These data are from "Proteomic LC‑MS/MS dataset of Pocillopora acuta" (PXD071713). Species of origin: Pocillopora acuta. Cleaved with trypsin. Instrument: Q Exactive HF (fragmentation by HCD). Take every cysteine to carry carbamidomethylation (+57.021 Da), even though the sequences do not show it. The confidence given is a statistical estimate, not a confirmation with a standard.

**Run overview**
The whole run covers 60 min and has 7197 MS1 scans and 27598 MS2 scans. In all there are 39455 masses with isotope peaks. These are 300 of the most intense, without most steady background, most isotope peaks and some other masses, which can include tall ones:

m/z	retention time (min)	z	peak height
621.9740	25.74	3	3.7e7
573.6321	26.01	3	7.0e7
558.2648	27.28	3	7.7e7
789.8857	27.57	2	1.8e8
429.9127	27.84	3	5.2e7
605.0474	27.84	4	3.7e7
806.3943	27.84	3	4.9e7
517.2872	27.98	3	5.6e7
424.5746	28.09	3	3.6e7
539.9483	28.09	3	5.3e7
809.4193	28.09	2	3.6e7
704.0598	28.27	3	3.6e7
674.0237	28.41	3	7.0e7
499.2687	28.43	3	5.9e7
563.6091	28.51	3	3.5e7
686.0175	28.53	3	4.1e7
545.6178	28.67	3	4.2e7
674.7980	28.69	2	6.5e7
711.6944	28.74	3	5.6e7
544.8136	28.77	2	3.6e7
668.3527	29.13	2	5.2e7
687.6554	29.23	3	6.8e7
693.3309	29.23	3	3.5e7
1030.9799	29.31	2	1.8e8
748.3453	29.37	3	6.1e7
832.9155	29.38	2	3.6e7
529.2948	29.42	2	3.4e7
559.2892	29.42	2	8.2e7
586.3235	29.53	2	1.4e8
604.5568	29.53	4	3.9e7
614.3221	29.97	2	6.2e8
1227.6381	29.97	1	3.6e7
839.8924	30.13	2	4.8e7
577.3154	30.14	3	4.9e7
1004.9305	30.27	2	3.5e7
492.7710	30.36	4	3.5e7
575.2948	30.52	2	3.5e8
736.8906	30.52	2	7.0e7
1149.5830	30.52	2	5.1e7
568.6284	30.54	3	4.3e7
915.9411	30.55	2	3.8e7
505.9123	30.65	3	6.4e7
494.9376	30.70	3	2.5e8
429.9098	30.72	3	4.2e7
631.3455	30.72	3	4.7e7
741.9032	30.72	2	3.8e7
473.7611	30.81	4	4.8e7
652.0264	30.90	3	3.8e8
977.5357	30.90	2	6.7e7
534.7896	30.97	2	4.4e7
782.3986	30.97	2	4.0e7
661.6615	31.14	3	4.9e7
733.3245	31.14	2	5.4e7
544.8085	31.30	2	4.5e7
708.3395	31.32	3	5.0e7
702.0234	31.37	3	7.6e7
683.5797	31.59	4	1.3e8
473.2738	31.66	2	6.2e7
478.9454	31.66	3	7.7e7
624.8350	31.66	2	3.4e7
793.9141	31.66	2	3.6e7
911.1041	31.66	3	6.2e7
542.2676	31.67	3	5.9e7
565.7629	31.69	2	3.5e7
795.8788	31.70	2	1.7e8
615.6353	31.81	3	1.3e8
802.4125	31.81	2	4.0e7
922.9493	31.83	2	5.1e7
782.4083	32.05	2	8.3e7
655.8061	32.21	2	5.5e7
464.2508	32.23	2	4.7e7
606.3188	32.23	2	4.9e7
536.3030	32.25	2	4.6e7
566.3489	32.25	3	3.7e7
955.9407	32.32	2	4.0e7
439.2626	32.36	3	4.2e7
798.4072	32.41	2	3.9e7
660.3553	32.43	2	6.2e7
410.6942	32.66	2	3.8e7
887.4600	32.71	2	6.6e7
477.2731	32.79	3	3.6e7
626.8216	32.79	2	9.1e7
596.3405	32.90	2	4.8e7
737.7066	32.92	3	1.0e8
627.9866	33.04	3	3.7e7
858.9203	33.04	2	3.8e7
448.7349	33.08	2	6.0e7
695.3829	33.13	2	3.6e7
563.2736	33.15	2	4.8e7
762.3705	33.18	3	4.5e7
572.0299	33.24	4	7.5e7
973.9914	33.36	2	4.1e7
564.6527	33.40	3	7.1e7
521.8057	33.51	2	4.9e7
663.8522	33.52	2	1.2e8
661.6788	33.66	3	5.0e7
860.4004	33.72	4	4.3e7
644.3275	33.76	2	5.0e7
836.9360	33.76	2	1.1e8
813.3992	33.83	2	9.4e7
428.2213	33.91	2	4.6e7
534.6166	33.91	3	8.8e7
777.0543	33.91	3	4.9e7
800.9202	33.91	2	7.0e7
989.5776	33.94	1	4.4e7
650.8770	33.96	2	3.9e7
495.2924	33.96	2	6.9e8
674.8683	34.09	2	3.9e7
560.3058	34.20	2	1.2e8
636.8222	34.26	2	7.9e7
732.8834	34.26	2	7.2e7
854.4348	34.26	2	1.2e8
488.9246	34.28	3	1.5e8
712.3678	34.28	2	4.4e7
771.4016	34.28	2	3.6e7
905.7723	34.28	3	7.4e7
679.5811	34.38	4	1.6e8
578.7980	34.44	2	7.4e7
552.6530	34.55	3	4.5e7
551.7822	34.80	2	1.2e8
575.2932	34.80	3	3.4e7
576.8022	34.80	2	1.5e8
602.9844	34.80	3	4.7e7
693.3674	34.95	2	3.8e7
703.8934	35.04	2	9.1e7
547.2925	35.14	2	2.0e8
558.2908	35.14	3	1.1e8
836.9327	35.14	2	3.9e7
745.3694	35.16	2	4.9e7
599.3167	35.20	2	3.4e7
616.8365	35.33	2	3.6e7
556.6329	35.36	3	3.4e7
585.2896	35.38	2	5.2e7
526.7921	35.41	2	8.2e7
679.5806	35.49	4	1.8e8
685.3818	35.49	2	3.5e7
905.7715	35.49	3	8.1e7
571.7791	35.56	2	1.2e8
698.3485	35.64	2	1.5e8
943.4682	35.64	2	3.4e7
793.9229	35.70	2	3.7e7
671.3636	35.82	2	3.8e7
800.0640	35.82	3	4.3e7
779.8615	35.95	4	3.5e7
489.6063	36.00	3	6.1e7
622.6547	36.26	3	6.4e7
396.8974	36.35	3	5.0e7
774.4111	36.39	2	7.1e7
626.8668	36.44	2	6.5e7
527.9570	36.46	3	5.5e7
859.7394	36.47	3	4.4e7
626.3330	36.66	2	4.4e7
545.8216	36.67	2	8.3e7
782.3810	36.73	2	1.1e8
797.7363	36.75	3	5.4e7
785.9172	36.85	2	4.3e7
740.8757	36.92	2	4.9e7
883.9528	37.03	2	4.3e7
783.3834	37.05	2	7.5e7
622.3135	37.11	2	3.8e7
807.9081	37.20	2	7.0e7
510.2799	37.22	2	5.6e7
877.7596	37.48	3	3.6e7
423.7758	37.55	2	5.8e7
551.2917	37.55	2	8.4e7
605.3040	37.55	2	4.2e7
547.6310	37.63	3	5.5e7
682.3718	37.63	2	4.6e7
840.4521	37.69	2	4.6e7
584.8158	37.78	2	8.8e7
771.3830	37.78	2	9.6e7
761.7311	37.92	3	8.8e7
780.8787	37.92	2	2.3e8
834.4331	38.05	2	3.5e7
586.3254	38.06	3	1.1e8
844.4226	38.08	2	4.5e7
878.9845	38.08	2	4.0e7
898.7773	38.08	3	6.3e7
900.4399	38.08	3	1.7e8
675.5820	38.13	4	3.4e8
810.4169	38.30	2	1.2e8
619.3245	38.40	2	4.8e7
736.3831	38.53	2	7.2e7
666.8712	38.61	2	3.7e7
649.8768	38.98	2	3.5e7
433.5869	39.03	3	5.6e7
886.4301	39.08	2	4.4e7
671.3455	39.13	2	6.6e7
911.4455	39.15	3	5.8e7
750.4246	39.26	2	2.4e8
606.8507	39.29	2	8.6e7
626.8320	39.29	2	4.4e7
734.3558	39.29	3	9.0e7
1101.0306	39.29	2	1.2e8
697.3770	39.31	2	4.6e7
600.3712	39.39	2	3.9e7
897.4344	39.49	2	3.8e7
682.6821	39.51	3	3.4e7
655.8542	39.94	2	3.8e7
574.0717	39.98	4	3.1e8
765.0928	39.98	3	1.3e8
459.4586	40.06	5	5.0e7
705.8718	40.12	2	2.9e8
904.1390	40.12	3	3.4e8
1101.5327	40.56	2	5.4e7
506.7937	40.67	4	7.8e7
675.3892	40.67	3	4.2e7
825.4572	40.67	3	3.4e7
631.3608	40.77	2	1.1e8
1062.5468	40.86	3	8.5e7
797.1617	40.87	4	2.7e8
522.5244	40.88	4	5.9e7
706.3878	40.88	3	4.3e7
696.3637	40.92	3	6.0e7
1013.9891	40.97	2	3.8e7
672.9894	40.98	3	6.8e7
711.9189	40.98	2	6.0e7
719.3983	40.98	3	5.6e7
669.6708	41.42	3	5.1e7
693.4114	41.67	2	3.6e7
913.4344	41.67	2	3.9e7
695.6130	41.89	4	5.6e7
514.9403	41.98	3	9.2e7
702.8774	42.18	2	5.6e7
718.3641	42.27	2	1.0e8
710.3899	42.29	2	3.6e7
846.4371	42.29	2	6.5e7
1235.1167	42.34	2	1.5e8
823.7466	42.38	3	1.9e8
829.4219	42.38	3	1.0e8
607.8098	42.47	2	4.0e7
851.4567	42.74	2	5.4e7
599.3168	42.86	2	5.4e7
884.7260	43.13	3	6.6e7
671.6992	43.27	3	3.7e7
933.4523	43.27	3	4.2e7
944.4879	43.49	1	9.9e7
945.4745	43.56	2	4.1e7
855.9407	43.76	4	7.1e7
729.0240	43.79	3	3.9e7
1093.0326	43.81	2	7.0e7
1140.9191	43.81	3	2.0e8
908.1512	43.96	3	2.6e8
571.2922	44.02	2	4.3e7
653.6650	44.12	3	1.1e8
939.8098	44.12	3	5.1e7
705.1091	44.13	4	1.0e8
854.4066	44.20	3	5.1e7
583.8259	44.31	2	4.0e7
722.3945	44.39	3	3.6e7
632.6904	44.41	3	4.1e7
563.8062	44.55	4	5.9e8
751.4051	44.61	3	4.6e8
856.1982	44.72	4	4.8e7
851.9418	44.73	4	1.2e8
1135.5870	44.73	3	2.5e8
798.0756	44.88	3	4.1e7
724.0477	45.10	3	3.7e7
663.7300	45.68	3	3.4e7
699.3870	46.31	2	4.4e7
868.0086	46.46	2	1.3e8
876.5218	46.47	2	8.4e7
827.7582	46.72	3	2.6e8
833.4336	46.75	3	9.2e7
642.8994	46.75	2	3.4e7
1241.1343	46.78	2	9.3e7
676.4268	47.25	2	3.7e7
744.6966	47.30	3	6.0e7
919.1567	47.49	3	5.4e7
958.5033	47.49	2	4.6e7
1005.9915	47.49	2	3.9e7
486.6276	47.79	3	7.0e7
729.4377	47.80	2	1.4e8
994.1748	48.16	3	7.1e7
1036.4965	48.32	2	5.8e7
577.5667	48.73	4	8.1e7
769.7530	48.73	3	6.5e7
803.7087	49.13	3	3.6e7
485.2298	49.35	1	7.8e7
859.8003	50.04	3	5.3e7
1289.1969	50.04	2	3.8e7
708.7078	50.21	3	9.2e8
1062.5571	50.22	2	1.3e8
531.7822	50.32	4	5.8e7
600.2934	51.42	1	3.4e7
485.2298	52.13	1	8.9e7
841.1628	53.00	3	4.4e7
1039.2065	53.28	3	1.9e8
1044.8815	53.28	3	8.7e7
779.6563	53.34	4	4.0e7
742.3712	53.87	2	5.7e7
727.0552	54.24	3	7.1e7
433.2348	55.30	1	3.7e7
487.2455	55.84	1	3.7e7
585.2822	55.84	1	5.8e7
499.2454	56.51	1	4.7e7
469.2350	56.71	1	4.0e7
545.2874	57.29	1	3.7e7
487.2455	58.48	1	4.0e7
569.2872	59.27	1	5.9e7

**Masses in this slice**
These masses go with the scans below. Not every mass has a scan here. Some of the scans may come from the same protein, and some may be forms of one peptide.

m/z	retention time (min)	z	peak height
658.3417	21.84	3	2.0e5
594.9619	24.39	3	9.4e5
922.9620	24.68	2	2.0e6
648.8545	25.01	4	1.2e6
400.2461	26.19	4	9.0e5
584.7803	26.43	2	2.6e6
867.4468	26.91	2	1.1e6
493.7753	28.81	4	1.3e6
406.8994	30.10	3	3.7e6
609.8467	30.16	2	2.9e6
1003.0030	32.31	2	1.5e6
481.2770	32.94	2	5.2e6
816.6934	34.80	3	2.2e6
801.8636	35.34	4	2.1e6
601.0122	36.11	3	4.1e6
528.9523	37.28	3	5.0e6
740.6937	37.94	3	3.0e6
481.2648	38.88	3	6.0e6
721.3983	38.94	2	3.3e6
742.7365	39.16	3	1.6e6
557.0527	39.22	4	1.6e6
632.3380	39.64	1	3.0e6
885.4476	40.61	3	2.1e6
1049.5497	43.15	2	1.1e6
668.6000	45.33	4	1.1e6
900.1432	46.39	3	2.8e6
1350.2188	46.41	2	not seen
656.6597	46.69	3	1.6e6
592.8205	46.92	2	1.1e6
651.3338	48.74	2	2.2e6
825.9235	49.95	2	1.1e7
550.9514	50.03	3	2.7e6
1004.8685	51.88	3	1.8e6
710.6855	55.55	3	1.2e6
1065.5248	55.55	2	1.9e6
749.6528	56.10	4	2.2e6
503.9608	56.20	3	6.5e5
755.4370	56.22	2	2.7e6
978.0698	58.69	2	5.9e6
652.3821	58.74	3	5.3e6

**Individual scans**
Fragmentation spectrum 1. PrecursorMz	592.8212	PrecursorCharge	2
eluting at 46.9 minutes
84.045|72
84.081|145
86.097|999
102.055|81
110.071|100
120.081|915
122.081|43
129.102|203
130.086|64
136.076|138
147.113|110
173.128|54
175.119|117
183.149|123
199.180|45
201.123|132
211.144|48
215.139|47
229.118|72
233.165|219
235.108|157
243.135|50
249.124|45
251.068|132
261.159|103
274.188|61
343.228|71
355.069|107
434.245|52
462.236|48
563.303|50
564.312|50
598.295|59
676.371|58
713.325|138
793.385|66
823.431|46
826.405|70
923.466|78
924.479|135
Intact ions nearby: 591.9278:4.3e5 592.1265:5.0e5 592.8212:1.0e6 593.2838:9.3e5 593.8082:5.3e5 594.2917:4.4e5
Sequence: LFTFLEWTK [99%]
Fragment ions: 86.10 [L/I immonium], 120.08 [F immonium], 233.17 [a2], 129.10 [y1-H2O], 84.08 [K-NH3 immonium], 924.48 [y7], 147.11 [y1], 261.16 [b2], 102.06 [E immonium], 84.05 [E-H2O immonium], 130.09 [y1-NH3], 676.37 [y5], 434.25 [y3], 243.14 [internal LE], 215.14 [internal LE-CO], 823.43 [y6], 249.12 [internal FT]
Likely interfering peptide: DFPIDFFER (2+), giving 175.12 [y1], 598.30 [y4], 713.33 [y5], 826.41 [y6], 923.47 [y7]

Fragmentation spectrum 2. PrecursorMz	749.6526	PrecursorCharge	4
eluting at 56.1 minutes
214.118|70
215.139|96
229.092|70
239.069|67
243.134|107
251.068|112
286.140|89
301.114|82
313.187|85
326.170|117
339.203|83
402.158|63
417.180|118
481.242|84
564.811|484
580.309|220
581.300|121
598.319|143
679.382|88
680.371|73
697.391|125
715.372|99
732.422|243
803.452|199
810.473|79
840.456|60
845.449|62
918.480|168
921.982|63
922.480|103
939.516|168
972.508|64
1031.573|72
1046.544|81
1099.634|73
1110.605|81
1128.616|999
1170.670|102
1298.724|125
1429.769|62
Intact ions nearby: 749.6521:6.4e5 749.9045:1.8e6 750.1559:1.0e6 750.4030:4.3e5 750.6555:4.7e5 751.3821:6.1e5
Sequence: EGVVNVVLELTGQDIMGIPLDAPLTHHK [99%]
Fragment ions: 1128.62 [y10], 564.81 [y10^2+], 732.42 [y6], 580.31 [b6-H2O], 803.45 [y7], 918.48 [y8], 939.52 [b9], 598.32 [b6], 1298.72 [y12], 697.39 [b7], 581.30 [b6-NH3], 417.18 [internal DIMG], 326.17 [internal PLD], 243.13 [internal LE], 922.48 [b9-NH3], 215.14 [internal LT], 286.14 [b3], 679.38 [b7-H2O], 313.19 [internal VVN], 481.24 [b5-H2O], 301.11 [internal GQD], 1110.61 [y10-H2O], 810.47 [b8], 680.37 [b7-NH3], 1031.57 [y9], 214.12 [internal VN], 972.51 [y18^2+], 921.98 [y17^2+], 1429.77 [y13]

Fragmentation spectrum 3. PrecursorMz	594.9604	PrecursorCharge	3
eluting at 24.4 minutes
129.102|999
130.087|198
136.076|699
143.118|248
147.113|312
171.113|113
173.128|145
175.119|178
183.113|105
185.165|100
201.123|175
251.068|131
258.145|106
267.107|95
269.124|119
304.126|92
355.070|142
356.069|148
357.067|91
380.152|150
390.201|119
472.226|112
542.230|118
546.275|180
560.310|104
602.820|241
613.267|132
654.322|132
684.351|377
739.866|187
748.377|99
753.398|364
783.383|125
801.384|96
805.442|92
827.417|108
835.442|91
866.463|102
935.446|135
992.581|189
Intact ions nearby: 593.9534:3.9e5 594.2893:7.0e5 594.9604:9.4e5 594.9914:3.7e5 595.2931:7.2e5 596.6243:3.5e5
Sequence: EGTQYLRPYDVANEK [99%]
Fragment ions: 129.10 [y1-H2O], 136.08 [Y immonium], 684.35 [y11^2+], 147.11 [y1], 602.82 [y10^2+], 130.09 [y1-NH3], 739.87 [y12-NH3^2+], 546.28 [y9^2+], 935.45 [y8], 390.20 [y3], 827.42 [y14^2+], 258.15 [y2-H2O], 560.31 [y5], 748.38 [y12^2+]

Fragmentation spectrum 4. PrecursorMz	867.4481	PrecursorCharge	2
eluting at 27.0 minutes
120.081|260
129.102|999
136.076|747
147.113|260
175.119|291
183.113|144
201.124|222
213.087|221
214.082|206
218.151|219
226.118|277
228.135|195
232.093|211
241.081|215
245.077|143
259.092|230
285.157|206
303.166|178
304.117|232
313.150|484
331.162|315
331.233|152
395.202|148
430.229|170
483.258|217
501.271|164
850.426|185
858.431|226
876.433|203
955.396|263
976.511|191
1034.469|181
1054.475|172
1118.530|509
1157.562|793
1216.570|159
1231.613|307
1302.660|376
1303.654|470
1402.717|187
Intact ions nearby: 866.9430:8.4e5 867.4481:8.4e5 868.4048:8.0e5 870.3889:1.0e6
Sequence: SGSVVAINQDDDTVIAK via the M+2 peak [99%]
Fragment ions: 129.10 [y1-H2O], 1118.53 [y10], 313.15 [b4-H2O], 1303.65 [y12 M+1], 1302.66 [y12], 331.16 [b4], 1231.61 [y11], 147.11 [y1], 858.43 [y8-H2O], 201.12 [y2-NH3], 218.15 [y2], 483.26 [b6-H2O], 232.09 [b3], 214.08 [b3-H2O], 876.43 [y8], 303.17 [a4], 430.23 [b5], 501.27 [b6], 331.23 [y3]

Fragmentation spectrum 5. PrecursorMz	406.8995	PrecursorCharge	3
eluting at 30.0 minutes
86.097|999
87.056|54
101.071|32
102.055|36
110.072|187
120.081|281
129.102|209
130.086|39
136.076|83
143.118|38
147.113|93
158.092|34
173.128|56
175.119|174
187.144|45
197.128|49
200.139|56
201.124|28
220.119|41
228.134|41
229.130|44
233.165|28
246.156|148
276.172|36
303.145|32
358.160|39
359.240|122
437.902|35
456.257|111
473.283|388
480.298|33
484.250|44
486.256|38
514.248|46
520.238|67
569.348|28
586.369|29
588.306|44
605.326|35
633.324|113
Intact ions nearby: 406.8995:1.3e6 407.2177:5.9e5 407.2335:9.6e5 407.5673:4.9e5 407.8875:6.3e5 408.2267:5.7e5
Sequence: FKEDLLNIAR [99%]
Fragment ions: 86.10 [L/I immonium], 473.28 [y4], 120.08 [F immonium], 175.12 [y1], 246.16 [y2], 359.24 [y3], 633.32 [b5], 456.26 [y4-NH3], 520.24 [b4], 200.14 [internal LN-CO], 87.06 [N immonium], 229.13 [y2-NH3], 228.13 [internal LN], 358.16 [internal EDL], 486.26 [internal KEDL], 102.06 [E immonium], 276.17 [b2], 605.33 [a5], 158.09 [y1-NH3], 586.37 [y5]

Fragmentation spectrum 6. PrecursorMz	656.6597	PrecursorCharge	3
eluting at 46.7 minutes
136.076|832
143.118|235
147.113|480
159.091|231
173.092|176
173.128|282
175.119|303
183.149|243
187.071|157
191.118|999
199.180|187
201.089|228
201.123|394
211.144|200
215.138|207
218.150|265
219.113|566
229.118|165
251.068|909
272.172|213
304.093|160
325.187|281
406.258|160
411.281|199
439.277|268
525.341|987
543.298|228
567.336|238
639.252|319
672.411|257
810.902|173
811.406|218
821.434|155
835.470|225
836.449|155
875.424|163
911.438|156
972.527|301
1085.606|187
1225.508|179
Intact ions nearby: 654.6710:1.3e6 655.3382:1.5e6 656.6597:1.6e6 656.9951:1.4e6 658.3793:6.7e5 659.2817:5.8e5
Sequence: FAEADYWLHYFPPLAK [99%]
Fragment ions: 191.12 [a2], 525.34 [y5], 136.08 [Y immonium], 219.11 [b2], 147.11 [y1], 201.12 [y2-NH3], 972.53 [y8], 218.15 [y2], 672.41 [y6], 183.15 [internal PL-CO], 159.09 [W immonium], 201.09 [internal AE], 835.47 [y7], 811.41 [y13^2+ M+1], 211.14 [internal PL], 1085.61 [y9], 173.09 [internal AE-CO], 810.90 [y13^2+], 875.42 [y14^2+], 187.07 [internal AD], 911.44 [b15^2+]

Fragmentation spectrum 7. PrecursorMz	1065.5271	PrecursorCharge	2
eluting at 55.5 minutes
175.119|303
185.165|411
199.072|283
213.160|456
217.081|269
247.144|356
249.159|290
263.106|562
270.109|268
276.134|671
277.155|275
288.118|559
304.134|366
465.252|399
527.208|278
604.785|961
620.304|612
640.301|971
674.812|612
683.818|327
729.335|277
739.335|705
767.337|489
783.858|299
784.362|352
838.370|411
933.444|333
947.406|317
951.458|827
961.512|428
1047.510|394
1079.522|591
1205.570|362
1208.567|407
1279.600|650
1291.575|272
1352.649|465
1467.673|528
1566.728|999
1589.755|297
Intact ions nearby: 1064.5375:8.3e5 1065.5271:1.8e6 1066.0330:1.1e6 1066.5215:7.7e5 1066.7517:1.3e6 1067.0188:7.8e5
Sequence: VFFAVVDFDEGPDVFSALR [90%]
Fragment ions: 1566.73 [y14], 1467.67 [y13], 1352.65 [y12], 961.51 [y9], 1208.57 [b11-H2O], 465.25 [b4], 1205.57 [y11], 247.14 [b2], 175.12 [y1], 270.11 [internal GPD]

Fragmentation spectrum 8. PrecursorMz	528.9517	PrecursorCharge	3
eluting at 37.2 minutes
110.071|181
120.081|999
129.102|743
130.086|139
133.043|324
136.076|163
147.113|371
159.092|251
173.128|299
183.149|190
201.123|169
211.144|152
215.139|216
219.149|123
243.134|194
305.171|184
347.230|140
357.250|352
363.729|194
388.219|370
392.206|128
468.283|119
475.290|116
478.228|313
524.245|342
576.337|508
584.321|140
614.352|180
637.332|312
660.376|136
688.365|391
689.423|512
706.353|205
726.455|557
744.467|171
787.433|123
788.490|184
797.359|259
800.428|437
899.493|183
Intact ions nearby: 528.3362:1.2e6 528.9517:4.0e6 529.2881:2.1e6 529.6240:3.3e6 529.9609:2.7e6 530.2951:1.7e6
Sequence: SLHDALCVLTQTVK [99%]
Fragment ions: 129.10 [y1-H2O], 689.42 [y6], 576.34 [y5], 147.11 [y1], 524.25 [b5], 133.04 [C(cam) immonium], 637.33 [b6], 173.13 [a2], 797.36 [b7], 788.49 [y7], 110.07 [H immonium], 201.12 [b2], 347.23 [y3], 130.09 [y1-NH3], 475.29 [y4]

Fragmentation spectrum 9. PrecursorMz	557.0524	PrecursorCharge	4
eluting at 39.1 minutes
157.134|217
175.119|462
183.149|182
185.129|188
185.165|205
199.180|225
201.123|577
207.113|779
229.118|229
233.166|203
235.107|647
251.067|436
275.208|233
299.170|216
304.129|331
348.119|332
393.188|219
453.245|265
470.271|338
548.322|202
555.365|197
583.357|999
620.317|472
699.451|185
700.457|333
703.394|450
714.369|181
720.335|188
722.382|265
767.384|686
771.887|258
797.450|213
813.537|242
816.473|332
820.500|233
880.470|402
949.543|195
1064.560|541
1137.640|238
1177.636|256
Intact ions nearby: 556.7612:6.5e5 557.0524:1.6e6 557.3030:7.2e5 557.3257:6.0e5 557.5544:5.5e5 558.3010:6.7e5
Sequence: KLGGNLVDSYLDEGFLLDKK via the M+1 peak [90%]
Fragment ions: 583.36 [b6], 1064.56 [y9], 470.27 [b5], 453.25 [b5-NH3], 771.89 [y13^2+], 1177.64 [y10], 820.50 [y7], 275.21 [y2], 797.45 [b8], 949.54 [y8], 714.37 [y12^2+]

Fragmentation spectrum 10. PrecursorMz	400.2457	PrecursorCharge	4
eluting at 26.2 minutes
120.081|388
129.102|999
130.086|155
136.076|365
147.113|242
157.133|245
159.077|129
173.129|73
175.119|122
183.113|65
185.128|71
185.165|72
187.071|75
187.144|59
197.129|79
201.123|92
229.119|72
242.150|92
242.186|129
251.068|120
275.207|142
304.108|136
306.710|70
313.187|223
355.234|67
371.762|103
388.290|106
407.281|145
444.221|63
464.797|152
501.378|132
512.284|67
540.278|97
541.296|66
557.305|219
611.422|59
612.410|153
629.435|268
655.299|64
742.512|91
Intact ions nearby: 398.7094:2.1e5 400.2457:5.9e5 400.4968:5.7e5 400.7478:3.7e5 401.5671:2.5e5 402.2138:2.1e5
Sequence: LKGSGNLDAIQIIKK [99%]
Fragment ions: 129.10 [y1-H2O], 629.44 [y5], 147.11 [y1], 313.19 [internal AIQ], 557.31 [b6], 130.09 [y1-NH3], 612.41 [y5-NH3], 464.80 [y8^2+], 407.28 [y7^2+], 275.21 [y2], 501.38 [y4], 242.19 [b2], 388.29 [y3], 371.76 [y6^2+], 540.28 [b6-NH3], 742.51 [y6], 306.71 [y5-NH3^2+], 355.23 [internal IQI]

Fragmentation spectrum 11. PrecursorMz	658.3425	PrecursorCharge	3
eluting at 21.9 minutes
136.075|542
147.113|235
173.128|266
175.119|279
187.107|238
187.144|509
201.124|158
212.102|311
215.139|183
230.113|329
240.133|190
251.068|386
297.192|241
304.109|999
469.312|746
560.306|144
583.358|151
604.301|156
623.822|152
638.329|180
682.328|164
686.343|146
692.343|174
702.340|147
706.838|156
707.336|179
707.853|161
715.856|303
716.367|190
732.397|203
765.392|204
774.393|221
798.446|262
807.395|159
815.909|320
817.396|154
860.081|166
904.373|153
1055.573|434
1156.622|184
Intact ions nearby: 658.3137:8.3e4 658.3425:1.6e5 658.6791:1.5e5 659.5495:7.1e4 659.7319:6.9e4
Sequence: GATITVNCTGSLNTNPPKK [99%]
Fragment ions: 469.31 [y4], 1055.57 [y10], 230.11 [b3], 815.91 [y15^2+], 212.10 [b3-H2O], 715.86 [y13^2+], 798.45 [y7], 147.11 [y1], 765.39 [y14^2+], 1156.62 [y11], 707.34 [y13-NH3^2+], 807.40 [y15-NH3^2+], 706.84 [y13-H2O^2+], 817.40 [b8], 583.36 [y5]

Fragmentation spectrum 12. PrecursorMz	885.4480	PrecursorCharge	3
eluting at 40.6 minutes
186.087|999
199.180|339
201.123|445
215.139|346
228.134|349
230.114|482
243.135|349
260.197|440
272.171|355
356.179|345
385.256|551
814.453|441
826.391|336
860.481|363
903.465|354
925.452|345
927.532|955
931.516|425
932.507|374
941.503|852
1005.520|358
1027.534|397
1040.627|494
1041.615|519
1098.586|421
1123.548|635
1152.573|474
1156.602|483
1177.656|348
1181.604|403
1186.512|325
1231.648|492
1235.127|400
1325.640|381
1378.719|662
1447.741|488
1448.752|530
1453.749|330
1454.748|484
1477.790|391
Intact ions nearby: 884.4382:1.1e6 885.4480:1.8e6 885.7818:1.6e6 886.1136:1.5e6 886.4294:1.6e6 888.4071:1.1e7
Sequence: NAGTDSNIYLQVFGDKGDTGVIELK [90%]
Fragment ions: 186.09 [b2], 941.50 [y17^2+], 1378.72 [y13], 1231.65 [y12], 230.11 [internal AGT], 260.20 [y2], 931.52 [y9], 1098.59 [y20^2+], 1235.13 [y23^2+], 1477.79 [y14]

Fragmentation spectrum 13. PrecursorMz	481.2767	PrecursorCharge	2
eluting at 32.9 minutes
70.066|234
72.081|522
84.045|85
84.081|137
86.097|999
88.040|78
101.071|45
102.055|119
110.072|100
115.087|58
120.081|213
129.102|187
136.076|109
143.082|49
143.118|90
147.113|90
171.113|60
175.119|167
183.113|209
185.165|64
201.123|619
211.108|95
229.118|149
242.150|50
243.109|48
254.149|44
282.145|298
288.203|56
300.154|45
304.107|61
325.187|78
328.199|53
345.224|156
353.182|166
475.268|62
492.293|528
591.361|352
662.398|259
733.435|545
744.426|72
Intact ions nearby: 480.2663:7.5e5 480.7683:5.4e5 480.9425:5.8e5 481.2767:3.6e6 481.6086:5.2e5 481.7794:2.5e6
Sequence: EVAAVFGLR [99%]
Fragment ions: 86.10 [L/I immonium], 201.12 [a2], 733.44 [y7], 492.29 [y4], 72.08 [V immonium], 591.36 [y5], 282.15 [b3-H2O], 662.40 [y6], 120.08 [F immonium], 175.12 [y1], 353.18 [b4-H2O], 345.22 [y3], 229.12 [b2], 102.06 [a1], 211.11 [b2-H2O], 143.12 [internal VA-CO], 84.05 [E-H2O immonium], 475.27 [y4-NH3], 171.11 [internal VA], 115.09 [internal AA-CO], 288.20 [y2], 328.20 [y3-NH3], 242.15 [internal VAA], 143.08 [internal AA], 300.15 [b3]

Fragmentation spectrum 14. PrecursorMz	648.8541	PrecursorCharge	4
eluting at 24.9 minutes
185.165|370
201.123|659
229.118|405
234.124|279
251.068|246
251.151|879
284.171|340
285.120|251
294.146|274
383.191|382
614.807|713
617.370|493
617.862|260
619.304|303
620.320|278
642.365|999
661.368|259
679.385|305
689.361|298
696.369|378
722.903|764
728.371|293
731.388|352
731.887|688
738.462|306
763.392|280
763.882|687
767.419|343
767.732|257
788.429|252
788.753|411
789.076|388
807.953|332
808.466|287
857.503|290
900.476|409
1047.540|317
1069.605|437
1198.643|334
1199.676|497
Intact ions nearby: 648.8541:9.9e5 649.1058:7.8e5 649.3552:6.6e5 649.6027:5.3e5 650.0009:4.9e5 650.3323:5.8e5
Sequence: IHTVVELDENNKPHQVVILEHK via the M+1 peak [90%]
Fragment ions: 251.15 [b2], 1199.68 [y10], 900.48 [y15^2+], 284.17 [y2], 738.46 [y6], 679.39 [b6], 689.36 [b18^3+], 661.37 [b6-H2O]

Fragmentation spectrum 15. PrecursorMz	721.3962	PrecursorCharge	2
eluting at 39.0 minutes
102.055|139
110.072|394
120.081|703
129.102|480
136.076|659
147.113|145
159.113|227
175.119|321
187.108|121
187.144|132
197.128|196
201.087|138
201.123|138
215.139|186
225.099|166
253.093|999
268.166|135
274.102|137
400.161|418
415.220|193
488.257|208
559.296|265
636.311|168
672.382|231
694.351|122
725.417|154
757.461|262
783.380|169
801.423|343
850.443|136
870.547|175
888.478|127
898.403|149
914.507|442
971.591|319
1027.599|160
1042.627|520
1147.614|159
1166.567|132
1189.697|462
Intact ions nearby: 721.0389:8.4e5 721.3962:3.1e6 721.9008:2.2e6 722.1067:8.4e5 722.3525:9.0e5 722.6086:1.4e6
Sequence: DHFATLAVEAVLR [99%]
Fragment ions: 253.09 [b2], 120.08 [F immonium], 1042.63 [y10], 1189.70 [y11], 400.16 [b3], 110.07 [H immonium], 175.12 [y1], 971.59 [y9], 757.46 [y7], 197.13 [internal TL-H2O], 215.14 [internal TL], 870.55 [y8], 225.10 [a2], 102.06 [E immonium], 201.09 [internal EA], 187.14 [internal TL-CO]

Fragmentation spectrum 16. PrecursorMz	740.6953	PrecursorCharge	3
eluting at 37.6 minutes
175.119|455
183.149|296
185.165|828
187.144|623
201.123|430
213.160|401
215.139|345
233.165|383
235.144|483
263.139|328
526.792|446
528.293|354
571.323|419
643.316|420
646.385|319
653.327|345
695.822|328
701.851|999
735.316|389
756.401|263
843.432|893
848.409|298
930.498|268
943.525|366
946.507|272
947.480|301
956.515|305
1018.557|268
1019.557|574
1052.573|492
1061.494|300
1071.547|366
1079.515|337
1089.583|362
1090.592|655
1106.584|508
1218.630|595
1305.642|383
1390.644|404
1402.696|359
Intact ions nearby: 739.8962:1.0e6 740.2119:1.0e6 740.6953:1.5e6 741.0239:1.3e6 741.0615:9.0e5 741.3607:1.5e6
Sequence: VIEEVM(ox)IGEDQLLHFSGCK [60%] / anything else [40%]
Fragment ions: 185.17 [a2], 1390.64 [y12], 213.16 [b2], 1071.55 [y9-H2O], 695.82 [y12^2+], 848.41 [y7]
Likely interfering peptide: VYFDISIDGAPAGR (2+), giving 175.12 [y1], 263.14 [b2], 528.29 [y6], 643.32 [y7], 756.40 [y8], 843.43 [y9], 956.52 [y10]

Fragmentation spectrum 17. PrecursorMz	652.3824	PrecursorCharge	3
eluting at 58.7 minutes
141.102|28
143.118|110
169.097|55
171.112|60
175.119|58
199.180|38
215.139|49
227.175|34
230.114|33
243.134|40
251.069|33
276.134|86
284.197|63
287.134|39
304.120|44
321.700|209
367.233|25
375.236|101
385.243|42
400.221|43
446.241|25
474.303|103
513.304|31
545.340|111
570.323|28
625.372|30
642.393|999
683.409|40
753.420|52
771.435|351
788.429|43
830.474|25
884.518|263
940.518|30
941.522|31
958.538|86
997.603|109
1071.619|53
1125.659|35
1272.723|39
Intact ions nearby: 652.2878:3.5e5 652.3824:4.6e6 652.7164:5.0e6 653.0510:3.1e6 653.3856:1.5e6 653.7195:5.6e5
Sequence: GLITQGLFQLLEPAVSIR [99%]
Fragment ions: 642.39 [y6], 771.44 [y7], 884.52 [y8], 321.70 [y6^2+], 545.34 [y5], 143.12 [a2], 997.60 [y9], 474.30 [y4], 375.24 [y3], 958.54 [b9], 276.13 [internal FQ], 284.20 [b3], 171.11 [b2], 175.12 [y1], 169.10 [internal PA], 1071.62 [b10], 753.42 [y7-H2O], 215.14 [internal IT], 400.22 [internal ITQG], 385.24 [b4], 243.13 [internal LE], 683.41 [b7], 1272.72 [y11], 287.13 [internal TQG], 199.18 [internal LI-CO], 1125.66 [y10], 227.18 [internal LI], 230.11 [internal TQ], 941.52 [b9-H2O M+1], 513.30 [b5], 940.52 [b9-H2O], 625.37 [y6-NH3], 141.10 [internal PA-CO], 570.32 [b6], 367.23 [b4-H2O], 830.47 [b8], 446.24 [internal QGLF]

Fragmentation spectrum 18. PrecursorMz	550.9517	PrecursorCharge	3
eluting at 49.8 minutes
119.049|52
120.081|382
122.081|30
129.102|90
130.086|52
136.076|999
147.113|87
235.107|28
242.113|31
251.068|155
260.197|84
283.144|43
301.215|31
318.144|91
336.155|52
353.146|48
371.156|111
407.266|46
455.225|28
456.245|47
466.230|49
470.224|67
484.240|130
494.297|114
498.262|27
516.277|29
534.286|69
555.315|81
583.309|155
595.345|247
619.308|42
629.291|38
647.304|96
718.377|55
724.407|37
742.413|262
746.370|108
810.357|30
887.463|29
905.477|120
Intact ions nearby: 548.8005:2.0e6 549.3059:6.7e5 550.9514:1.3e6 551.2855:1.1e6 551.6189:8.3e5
Sequence: VPGSELYYFTSFLK [99%]
Fragment ions: 136.08 [Y immonium], 120.08 [F immonium], 742.41 [y6], 595.35 [y5], 583.31 [b6], 484.24 [internal PGSEL], 905.48 [y7], 494.30 [y4], 371.16 [internal PGSE], 746.37 [b7], 647.30 [internal PGSELY], 318.14 [internal FTS-H2O], 129.10 [y1-H2O], 147.11 [y1], 260.20 [y2], 555.32 [a6], 470.22 [b5], 718.38 [a7], 336.16 [internal FTS], 130.09 [y1-NH3], 407.27 [y3], 724.41 [y6-H2O], 242.11 [internal PGS], 887.46 [y7-H2O], 235.11 [internal SF]

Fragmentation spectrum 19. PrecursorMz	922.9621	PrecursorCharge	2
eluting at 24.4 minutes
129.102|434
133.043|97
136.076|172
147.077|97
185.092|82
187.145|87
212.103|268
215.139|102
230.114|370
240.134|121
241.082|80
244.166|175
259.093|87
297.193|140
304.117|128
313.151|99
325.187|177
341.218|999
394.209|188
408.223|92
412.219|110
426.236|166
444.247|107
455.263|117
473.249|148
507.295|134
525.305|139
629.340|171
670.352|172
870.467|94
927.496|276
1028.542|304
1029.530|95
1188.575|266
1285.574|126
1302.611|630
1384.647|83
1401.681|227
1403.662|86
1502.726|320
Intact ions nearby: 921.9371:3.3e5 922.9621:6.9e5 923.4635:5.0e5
Relative to scan 11, this peptide measures about 128.10 Da lighter. Shared peaks include that scan's b3. Shifted by that mass: that scan's y4 to 341.22 (y3 here), y5 to 455.26 (y4 here), y7 to 670.35 (y6 here), y10 to 927.50 (y9 here), y11 to 1028.54 (y10 here).
Sequence: GATITVNCTGSLNTNPPK [99%]
Fragment ions: 341.22 [y3], 1302.61 [y12], 129.10 [y1-H2O], 230.11 [b3], 1502.73 [y14], 1028.54 [y10], 927.50 [y9], 212.10 [b3-H2O], 1188.58 [y11], 1401.68 [y13], 325.19 [b4-H2O], 244.17 [y2], 670.35 [y6], 426.24 [b5-H2O], 525.31 [b6-H2O], 1285.57 [y12-NH3], 455.26 [y4], 444.25 [b5], 215.14 [internal TI], 313.15 [internal TNP], 133.04 [C(cam) immonium], 870.47 [y8], 187.15 [internal TI-CO], 1384.65 [y13-NH3]

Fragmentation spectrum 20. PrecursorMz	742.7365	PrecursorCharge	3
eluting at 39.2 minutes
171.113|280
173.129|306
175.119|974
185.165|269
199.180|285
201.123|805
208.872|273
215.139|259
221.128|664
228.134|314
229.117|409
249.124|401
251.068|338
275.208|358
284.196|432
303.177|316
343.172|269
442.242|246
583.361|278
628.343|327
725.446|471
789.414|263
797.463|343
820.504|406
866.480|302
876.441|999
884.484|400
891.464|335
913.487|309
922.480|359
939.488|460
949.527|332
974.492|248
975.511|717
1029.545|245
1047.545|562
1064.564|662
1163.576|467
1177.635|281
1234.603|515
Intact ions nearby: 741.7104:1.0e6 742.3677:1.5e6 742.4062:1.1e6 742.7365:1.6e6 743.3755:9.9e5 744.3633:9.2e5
Sequence: KLGGNLVDSYLDEGFLLDKK via the M+2 peak [90%]
Fragment ions: 975.51 [b18^2+], 1064.56 [y9], 1047.55 [b10], 820.50 [y7], 884.48 [b9], 275.21 [y2], 797.46 [b8], 949.53 [y8], 228.13 [internal LGG], 866.48 [b9-H2O], 1177.64 [y10], 583.36 [b6], 1029.55 [b10-H2O]

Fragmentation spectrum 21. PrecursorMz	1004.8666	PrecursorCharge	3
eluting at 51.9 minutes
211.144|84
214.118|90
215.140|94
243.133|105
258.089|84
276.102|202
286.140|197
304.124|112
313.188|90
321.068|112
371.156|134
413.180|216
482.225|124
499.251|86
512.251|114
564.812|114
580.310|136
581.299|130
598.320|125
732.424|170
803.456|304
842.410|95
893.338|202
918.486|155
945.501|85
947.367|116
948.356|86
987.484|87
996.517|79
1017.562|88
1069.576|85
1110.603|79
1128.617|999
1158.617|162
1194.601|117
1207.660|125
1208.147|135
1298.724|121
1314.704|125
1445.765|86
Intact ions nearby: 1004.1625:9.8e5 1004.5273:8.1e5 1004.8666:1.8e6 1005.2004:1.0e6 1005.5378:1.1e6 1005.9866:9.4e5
Sequence: EGVVNVVLELTGQDIM(ox)GIPLDAPLTHHK via the M+1 peak [55%] / EGVVNVVLELTGQ(deam)DIM(ox)GIPLDAPLTHHK [35%]
The extra dalton could be deamidation or an isotope peak.
Fragment ions under the best match: 1128.62 [y10], 803.46 [y7], 286.14 [b3], 732.42 [y6], 918.49 [y8], 580.31 [b6-H2O], 581.30 [b6-NH3], 1207.66 [y22^2+], 598.32 [b6], 482.23 [b5-NH3], 1298.72 [y12], 564.81 [y10^2+], 243.13 [internal LE], 215.14 [internal LT], 313.19 [internal VVN], 214.12 [internal VN], 499.25 [b5], 1445.77 [y13], 211.14 [internal IP], 1110.60 [y10-H2O]

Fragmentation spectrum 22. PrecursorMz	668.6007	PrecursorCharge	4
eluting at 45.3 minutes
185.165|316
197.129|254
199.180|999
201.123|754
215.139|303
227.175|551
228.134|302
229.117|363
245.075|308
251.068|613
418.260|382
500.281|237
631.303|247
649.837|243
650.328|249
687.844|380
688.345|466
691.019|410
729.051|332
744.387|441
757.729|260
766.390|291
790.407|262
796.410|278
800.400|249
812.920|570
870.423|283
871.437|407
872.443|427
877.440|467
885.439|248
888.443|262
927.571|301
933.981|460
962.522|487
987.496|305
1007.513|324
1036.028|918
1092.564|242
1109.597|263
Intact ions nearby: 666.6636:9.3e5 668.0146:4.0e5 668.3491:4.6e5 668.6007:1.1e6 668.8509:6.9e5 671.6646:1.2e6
Sequence: TALNSLGFLEHILSDRPANGNFQR via the M+1 peak [85%] / anything else [15%]
Fragment ions: 1036.03 [y18^2+], 812.92 [y14^2+], 877.44 [y15^2+], 688.35 [y12^2+ M+1], 933.98 [y16^2+], 744.39 [y13^2+], 691.02 [y18^3+], 687.84 [y12^2+], 1007.51 [y17^2+], 757.73 [y20^3+], 631.30 [y11^2+], 1092.56 [y19^2+]

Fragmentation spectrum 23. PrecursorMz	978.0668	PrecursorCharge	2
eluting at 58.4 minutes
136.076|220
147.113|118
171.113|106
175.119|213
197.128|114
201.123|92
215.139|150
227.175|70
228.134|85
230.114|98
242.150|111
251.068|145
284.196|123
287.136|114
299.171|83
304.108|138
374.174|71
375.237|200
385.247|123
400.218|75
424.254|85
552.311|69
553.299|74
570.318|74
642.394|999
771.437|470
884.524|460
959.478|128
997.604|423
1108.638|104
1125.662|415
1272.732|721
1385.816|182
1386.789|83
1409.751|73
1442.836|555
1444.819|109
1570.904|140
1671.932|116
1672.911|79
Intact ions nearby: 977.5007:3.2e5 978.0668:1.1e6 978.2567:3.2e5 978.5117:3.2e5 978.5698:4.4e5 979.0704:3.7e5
The same neutral mass as scan 17, in a different charge state and at about the same time. The peaks in common include scan 17's y1, y3, y6, y7, y8, y9, y10 and y11.
Sequence: GLITQGLFQLLEPAVSIR [99%]
Fragment ions: 642.39 [y6], 1272.73 [y11], 1442.84 [y13], 771.44 [y7], 884.52 [y8], 997.60 [y9], 1125.66 [y10], 175.12 [y1], 375.24 [y3], 1385.82 [y12], 215.14 [internal IT], 1570.90 [y14], 385.25 [b4], 284.20 [b3], 1671.93 [y15], 287.14 [internal TQG], 197.13 [internal IT-H2O], 242.15 [internal QL], 171.11 [b2], 1108.64 [y10-NH3], 230.11 [internal TQ], 201.12 [internal SI], 299.17 [internal QGL], 400.22 [internal ITQG], 570.32 [b6], 553.30 [b6-NH3], 227.18 [internal LI], 552.31 [b6-H2O]

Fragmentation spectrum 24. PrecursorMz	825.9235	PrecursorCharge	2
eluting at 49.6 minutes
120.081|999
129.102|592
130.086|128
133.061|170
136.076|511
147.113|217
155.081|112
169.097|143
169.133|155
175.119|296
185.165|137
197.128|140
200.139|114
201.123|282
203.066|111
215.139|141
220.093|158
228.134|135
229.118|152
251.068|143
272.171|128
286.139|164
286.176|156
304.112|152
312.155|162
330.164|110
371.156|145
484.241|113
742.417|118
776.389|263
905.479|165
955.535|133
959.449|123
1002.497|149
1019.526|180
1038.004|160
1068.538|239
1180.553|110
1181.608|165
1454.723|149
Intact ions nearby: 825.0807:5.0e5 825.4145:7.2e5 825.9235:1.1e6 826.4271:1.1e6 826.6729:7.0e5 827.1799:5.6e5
Same neutral mass as scan 18, at another charge and at about the same time. Shared peaks include that scan's y1, y6 and y7.
Sequence: VPGSELYYFTSFLK [99%]
Fragment ions: 120.08 [F immonium], 129.10 [y1-H2O], 136.08 [Y immonium], 776.39 [y13^2+], 1068.54 [y8], 147.11 [y1], 905.48 [y7], 312.16 [internal SEL-H2O], 169.13 [a2], 1454.72 [y12], 371.16 [internal PGSE], 197.13 [b2], 130.09 [y1-NH3], 742.42 [y6], 484.24 [internal PGSEL], 155.08 [internal PG], 330.16 [internal SEL]

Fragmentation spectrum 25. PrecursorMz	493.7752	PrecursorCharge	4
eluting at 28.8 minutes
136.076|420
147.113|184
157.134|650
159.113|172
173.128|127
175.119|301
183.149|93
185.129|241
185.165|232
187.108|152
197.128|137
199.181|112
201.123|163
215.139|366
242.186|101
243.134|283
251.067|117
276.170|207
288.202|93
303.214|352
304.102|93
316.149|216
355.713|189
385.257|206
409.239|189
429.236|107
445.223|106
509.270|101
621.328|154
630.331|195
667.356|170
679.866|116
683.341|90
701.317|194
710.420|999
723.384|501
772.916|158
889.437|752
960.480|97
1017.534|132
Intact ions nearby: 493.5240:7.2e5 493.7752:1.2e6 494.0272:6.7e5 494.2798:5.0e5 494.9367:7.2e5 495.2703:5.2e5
Sequence: ALELVSVEIKPSSEADKR via the M+1 peak [99%]
Fragment ions: 889.44 [y8], 157.13 [a2], 723.38 [y13^2+], 215.14 [internal LE-CO], 303.21 [y2], 175.12 [y1], 243.13 [internal LE], 185.13 [b2], 316.15 [internal SVE], 630.33 [y11^2+], 159.11 [internal VS-CO], 772.92 [y14^2+], 621.33 [y11-H2O^2+], 187.11 [internal VS], 1017.53 [y9], 679.87 [y12^2+], 429.24 [internal ELVS], 445.22 [y8^2+], 242.19 [internal IK], 509.27 [y9^2+]

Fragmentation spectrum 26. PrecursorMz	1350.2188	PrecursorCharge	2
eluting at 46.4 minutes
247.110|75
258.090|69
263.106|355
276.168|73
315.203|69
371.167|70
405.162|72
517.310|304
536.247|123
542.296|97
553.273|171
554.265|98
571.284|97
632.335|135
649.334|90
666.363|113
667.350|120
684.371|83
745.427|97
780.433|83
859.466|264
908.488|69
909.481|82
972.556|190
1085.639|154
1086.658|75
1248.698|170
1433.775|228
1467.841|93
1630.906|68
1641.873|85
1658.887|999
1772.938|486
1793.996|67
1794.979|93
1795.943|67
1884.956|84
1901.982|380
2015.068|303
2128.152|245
Sequence: GNQATVLLENPQGQYLLNLDQLTR via the M+1 peak [99%]
Fragment ions: 1658.89 [y14], 1772.94 [y15], 1901.98 [y16], 517.31 [y4], 2015.07 [y17], 859.47 [y7], 2128.15 [y18], 1433.78 [y12], 972.56 [y8], 553.27 [b6-H2O], 1248.70 [y10], 1085.64 [y9], 632.34 [y5], 667.35 [b7-NH3], 666.36 [b7-H2O], 554.27 [b6-NH3], 745.43 [y6], 571.28 [b6], 1641.87 [y14-NH3], 1884.96 [y16-NH3], 684.37 [b7], 780.43 [b8-NH3], 909.48 [b9-NH3], 276.17 [y2], 371.17 [b4], 908.49 [b9-H2O]

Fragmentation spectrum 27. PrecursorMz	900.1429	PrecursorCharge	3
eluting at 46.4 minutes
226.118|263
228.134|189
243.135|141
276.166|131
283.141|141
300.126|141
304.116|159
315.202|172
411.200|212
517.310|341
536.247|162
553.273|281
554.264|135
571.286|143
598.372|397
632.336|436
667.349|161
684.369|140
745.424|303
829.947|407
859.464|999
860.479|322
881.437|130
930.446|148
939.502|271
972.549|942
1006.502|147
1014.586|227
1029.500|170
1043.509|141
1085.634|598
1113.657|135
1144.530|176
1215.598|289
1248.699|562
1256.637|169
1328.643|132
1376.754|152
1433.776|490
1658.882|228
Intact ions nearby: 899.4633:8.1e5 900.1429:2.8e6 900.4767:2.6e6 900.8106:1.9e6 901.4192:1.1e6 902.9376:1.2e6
Sequence: GNQATVLLENPQGQYLLNLDQLTR [99%]
Fragment ions: 859.46 [y7], 972.55 [y8], 1085.63 [y9], 1248.70 [y10], 1433.78 [y12], 632.34 [y5], 829.95 [y14^2+], 517.31 [y4], 745.42 [y6], 553.27 [b6-H2O], 226.12 [internal PQ], 1658.88 [y14], 411.20 [internal PQGQ], 228.13 [internal LN], 667.35 [b7-NH3], 1376.75 [y11], 571.29 [b6], 283.14 [internal PQG], 243.14 [internal LE], 300.13 [b3], 684.37 [b7], 554.26 [b6-NH3], 276.17 [y2]

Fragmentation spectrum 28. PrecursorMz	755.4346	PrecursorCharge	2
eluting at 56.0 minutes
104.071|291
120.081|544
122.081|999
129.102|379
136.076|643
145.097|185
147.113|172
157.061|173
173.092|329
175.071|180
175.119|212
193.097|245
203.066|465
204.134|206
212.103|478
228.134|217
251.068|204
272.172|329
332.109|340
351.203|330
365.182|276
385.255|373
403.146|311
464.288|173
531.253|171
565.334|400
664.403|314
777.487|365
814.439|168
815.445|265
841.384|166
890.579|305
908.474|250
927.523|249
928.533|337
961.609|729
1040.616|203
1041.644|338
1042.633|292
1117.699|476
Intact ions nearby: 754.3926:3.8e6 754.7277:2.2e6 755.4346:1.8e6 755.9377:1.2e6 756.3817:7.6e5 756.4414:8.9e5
Sequence: ATGYGVALLVTLFGK [99%]
Fragment ions: 961.61 [y9], 136.08 [Y immonium], 120.08 [F immonium], 212.10 [b3-H2O], 1117.70 [y11], 565.33 [y5], 129.10 [y1-H2O], 777.49 [y7], 351.20 [y3], 173.09 [b2], 664.40 [y6], 890.58 [y8], 927.52 [b10-H2O], 228.13 [internal GVA], 204.13 [y2], 145.10 [a2], 464.29 [y4], 147.11 [y1], 531.25 [b6-H2O]

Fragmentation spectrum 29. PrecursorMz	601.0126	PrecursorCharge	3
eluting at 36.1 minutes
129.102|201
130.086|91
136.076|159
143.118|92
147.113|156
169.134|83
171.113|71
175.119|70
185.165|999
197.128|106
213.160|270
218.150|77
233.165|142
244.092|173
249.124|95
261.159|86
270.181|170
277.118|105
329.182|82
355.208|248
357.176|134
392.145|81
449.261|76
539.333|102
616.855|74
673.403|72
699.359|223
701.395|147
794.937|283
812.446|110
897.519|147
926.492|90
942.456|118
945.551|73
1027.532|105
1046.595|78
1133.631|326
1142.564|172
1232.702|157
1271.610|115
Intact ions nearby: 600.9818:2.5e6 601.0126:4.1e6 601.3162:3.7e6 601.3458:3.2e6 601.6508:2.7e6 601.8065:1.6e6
Sequence: VLGGEIVSTFGRPELVK [99%]
Fragment ions: 185.17 [a2], 1133.63 [y10], 794.94 [y15^2+], 213.16 [b2], 129.10 [y1-H2O], 244.09 [internal GGE], 270.18 [b3], 1232.70 [y11], 147.11 [y1], 357.18 [internal LGGE], 249.12 [internal TF], 143.12 [internal LG-CO], 130.09 [y1-NH3], 1046.60 [y9], 616.86 [y11^2+], 945.55 [y8], 171.11 [internal LG]

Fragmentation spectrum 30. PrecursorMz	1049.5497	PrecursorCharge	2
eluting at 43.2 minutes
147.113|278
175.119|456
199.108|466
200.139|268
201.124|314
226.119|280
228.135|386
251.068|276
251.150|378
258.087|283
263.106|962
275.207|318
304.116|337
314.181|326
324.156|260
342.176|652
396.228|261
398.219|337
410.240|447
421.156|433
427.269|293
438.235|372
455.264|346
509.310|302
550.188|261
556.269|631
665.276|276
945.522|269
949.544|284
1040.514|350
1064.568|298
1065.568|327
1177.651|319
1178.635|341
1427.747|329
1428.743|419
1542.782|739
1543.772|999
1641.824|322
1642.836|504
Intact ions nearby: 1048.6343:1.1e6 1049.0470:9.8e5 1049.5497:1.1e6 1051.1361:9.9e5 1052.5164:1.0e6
Sequence: LGGNLVDSYLDEGFLLDKK via the M+2 peak [99%]
Fragment ions: 1542.78 [y13], 342.18 [b4], 1642.84 [y14 M+1], 1428.74 [y12 M+1], 228.14 [b3], 438.24 [b5-NH3], 455.26 [b5], 1427.75 [y12], 1065.57 [y9 M+1], 314.18 [a4], 1641.82 [y14], 1177.65 [y10], 275.21 [y2], 1064.57 [y9], 427.27 [a5], 949.54 [y8], 147.11 [y1], 200.14 [a3]

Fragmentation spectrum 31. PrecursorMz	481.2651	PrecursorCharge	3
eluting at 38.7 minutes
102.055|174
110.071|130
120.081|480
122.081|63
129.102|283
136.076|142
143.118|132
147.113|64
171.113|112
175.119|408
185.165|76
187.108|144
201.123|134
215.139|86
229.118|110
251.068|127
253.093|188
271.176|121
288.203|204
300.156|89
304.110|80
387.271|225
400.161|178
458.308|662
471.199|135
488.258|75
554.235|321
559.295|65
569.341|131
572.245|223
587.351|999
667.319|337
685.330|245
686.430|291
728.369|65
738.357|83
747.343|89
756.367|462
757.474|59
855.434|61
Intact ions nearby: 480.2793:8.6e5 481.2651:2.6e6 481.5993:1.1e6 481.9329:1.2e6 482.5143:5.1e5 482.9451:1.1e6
The same neutral mass as scan 15, in a different charge state and at about the same time. Recurring here: scan 15's b2, b3 and y1.
Sequence: DHFATLAVEAVLR [99%]
Fragment ions: 587.35 [y5], 458.31 [y4], 120.08 [F immonium], 756.37 [b7], 175.12 [y1], 667.32 [b6-H2O], 554.24 [b5-H2O], 685.33 [b6], 387.27 [y3], 572.25 [b5], 288.20 [y2], 253.09 [b2], 400.16 [b3], 102.06 [E immonium], 471.20 [b4], 201.12 [internal VE-CO], 143.12 [internal AV-CO], 569.34 [y5-H2O], 110.07 [H immonium], 271.18 [y2-NH3], 171.11 [internal AV], 229.12 [internal VE], 300.16 [internal AVE], 215.14 [internal TL], 738.36 [b7-H2O], 728.37 [a7], 855.43 [b8]

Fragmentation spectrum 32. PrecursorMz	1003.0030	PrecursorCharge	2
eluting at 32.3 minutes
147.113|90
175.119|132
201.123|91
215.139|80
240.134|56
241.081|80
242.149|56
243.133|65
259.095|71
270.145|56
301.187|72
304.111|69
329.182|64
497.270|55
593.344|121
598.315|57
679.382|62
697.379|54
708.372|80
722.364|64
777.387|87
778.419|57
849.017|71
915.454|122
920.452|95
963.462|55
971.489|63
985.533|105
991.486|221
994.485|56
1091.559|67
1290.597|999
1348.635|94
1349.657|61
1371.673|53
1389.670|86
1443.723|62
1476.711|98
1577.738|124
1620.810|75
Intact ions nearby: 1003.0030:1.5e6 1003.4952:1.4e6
Sequence: GTGIVTSVPSDAPDDYAALR [90%]
Fragment ions: 1290.60 [y12], 991.49 [y9], 175.12 [y1], 1577.74 [y15], 915.45 [y18-NH3^2+], 593.34 [y5], 1476.71 [y14], 920.45 [y8], 201.12 [internal VT], 1389.67 [y13], 708.37 [y6], 301.19 [a4], 329.18 [b4], 598.32 [b7-H2O], 994.49 [prec-NH3^2+], 697.38 [b8-H2O], 1371.67 [y13-H2O]

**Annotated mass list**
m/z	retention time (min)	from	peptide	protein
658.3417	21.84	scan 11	GATITVNCTGSLNTNPPKK	peptidylprolyl isomerase (A0A3M6T7C9)
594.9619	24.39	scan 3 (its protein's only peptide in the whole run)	EGTQYLRPYDVANEK	Proteasome subunit beta (A0A3M6TSD2) (rests on one peptide)
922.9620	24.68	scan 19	GATITVNCTGSLNTNPPK	peptidylprolyl isomerase (A0A3M6T7C9)
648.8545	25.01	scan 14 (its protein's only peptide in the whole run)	IHTVVELDENNKPHQVVILEHK via the M+1 peak	Uncharacterized protein (A0A3M6UCY8) (rests on one peptide)
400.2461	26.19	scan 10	LKGSGNLDAIQIIKK	T-complex protein 1 subunit beta (A0A3M6UZI5)
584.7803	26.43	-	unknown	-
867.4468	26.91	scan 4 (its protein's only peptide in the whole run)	SGSVVAINQDDDTVIAK via the M+2 peak	a variant or close relative of Uncharacterized protein (A0A3M6UCY8) (rests on one peptide)
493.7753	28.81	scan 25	ALELVSVEIKPSSEADKR via the M+1 peak	leucine--tRNA ligase (A0AAU9W3B4)
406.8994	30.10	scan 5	FKEDLLNIAR	T-complex protein 1 subunit beta (A0A3M6UZI5)
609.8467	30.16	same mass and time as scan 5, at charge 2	FKEDLLNIAR	T-complex protein 1 subunit beta (A0A3M6UZI5)
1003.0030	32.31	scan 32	GTGIVTSVPSDAPDDYAALR	leucine--tRNA ligase (A0AAU9W3B4)
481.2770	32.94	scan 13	EVAAVFGLR	leucine--tRNA ligase (A0AAU9W3B4)
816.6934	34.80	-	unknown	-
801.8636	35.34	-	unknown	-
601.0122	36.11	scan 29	VLGGEIVSTFGRPELVK	T-complex protein 1 subunit beta (A0A3M6UZI5)
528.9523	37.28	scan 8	SLHDALCVLTQTVK	T-complex protein 1 subunit beta (A0A3M6UZI5)
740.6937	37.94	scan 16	VIEEVM(ox)IGEDQLLHFSGCK (uncertain)	T-complex protein 1 subunit beta (A0A3M6UZI5), if the peptide is right
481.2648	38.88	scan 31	DHFATLAVEAVLR	T-complex protein 1 subunit beta (A0A3M6UZI5)
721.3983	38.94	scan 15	DHFATLAVEAVLR	T-complex protein 1 subunit beta (A0A3M6UZI5)
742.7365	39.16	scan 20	KLGGNLVDSYLDEGFLLDKK via the M+2 peak	T-complex protein 1 subunit beta (A0A3M6UZI5)
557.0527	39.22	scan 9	KLGGNLVDSYLDEGFLLDKK via the M+1 peak	T-complex protein 1 subunit beta (A0A3M6UZI5)
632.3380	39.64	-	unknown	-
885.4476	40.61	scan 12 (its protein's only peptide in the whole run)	NAGTDSNIYLQVFGDKGDTGVIELK	PLAT domain-containing protein (A0A3M6TVE9) (rests on one peptide)
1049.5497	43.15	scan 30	LGGNLVDSYLDEGFLLDKK via the M+2 peak	T-complex protein 1 subunit beta (A0A3M6UZI5)
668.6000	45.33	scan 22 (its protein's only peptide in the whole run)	TALNSLGFLEHILSDRPANGNFQR via the M+1 peak	glutamyl aminopeptidase (A0A3M6TVJ4) (rests on one peptide)
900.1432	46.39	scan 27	GNQATVLLENPQGQYLLNLDQLTR	leucine--tRNA ligase (A0AAU9W3B4)
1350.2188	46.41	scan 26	GNQATVLLENPQGQYLLNLDQLTR via the M+1 peak	leucine--tRNA ligase (A0AAU9W3B4)
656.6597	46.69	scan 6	FAEADYWLHYFPPLAK	leucine--tRNA ligase (A0AAU9W3B4)
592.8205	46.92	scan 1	LFTFLEWTK	leucine--tRNA ligase (A0AAU9W3B4)
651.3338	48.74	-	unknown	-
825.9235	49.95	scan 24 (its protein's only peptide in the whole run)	VPGSELYYFTSFLK	Uncharacterized protein (A0A3M6UCY8) (rests on one peptide)
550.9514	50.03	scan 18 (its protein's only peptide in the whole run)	VPGSELYYFTSFLK	Uncharacterized protein (A0A3M6UCY8) (rests on one peptide)
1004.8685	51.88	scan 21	EGVVNVVLELTGQDIM(ox)GIPLDAPLTHHK via the M+1 peak (uncertain)	leucine--tRNA ligase (A0AAU9W3B4)
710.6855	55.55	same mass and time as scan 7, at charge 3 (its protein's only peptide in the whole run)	VFFAVVDFDEGPDVFSALR	Magnesium transporter protein 1 (A0A3M6TYR0) (rests on one peptide)
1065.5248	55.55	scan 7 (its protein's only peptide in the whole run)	VFFAVVDFDEGPDVFSALR	Magnesium transporter protein 1 (A0A3M6TYR0) (rests on one peptide)
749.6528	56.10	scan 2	EGVVNVVLELTGQDIMGIPLDAPLTHHK	leucine--tRNA ligase (A0AAU9W3B4)
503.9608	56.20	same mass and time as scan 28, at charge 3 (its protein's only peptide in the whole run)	ATGYGVALLVTLFGK	Cytosol aminopeptidase domain-containing protein (A0AAU9W239) (rests on one peptide)
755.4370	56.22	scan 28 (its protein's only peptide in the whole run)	ATGYGVALLVTLFGK	Cytosol aminopeptidase domain-containing protein (A0AAU9W239) (rests on one peptide)
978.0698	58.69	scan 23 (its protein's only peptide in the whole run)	GLITQGLFQLLEPAVSIR	V-type proton ATPase subunit E (A0A3M6TTL5) (rests on one peptide)
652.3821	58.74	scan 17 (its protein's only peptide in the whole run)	GLITQGLFQLLEPAVSIR	V-type proton ATPase subunit E (A0A3M6TTL5) (rests on one peptide)

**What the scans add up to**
- Scans 1, 2, 6, 13, 21, 25, 26, 27 and 32: 7 peptides of leucine--tRNA ligase (PMEA_00033677, A0AAU9W3B4, Pocillopora meandrina). These scans cover residues 105-120, 275-302, 317-336, 699-707, 961-978 and 1435-1467 of its 1503 residues.
- Scans 4, 14, 18 and 24: 3 peptides of Uncharacterized protein (pdam_00012611, A0A3M6UCY8, Pocillopora damicornis) or of its close relatives.
- Scans 5, 8, 9, 10, 15, 20, 29, 30 and 31: 7 peptides of T-complex protein 1 subunit beta (pdam_00014615, A0A3M6UZI5, Pocillopora damicornis). These scans cover residues 153-162, 175-221, 324-340 and 387-400 of its 567 residues. Scan 16 may belong here too.
- Scans 11 and 19: 2 peptides of peptidylprolyl isomerase (pdam_00008934, A0A3M6T7C9, Pocillopora damicornis). These scans cover residues 162-180 of its 425 residues.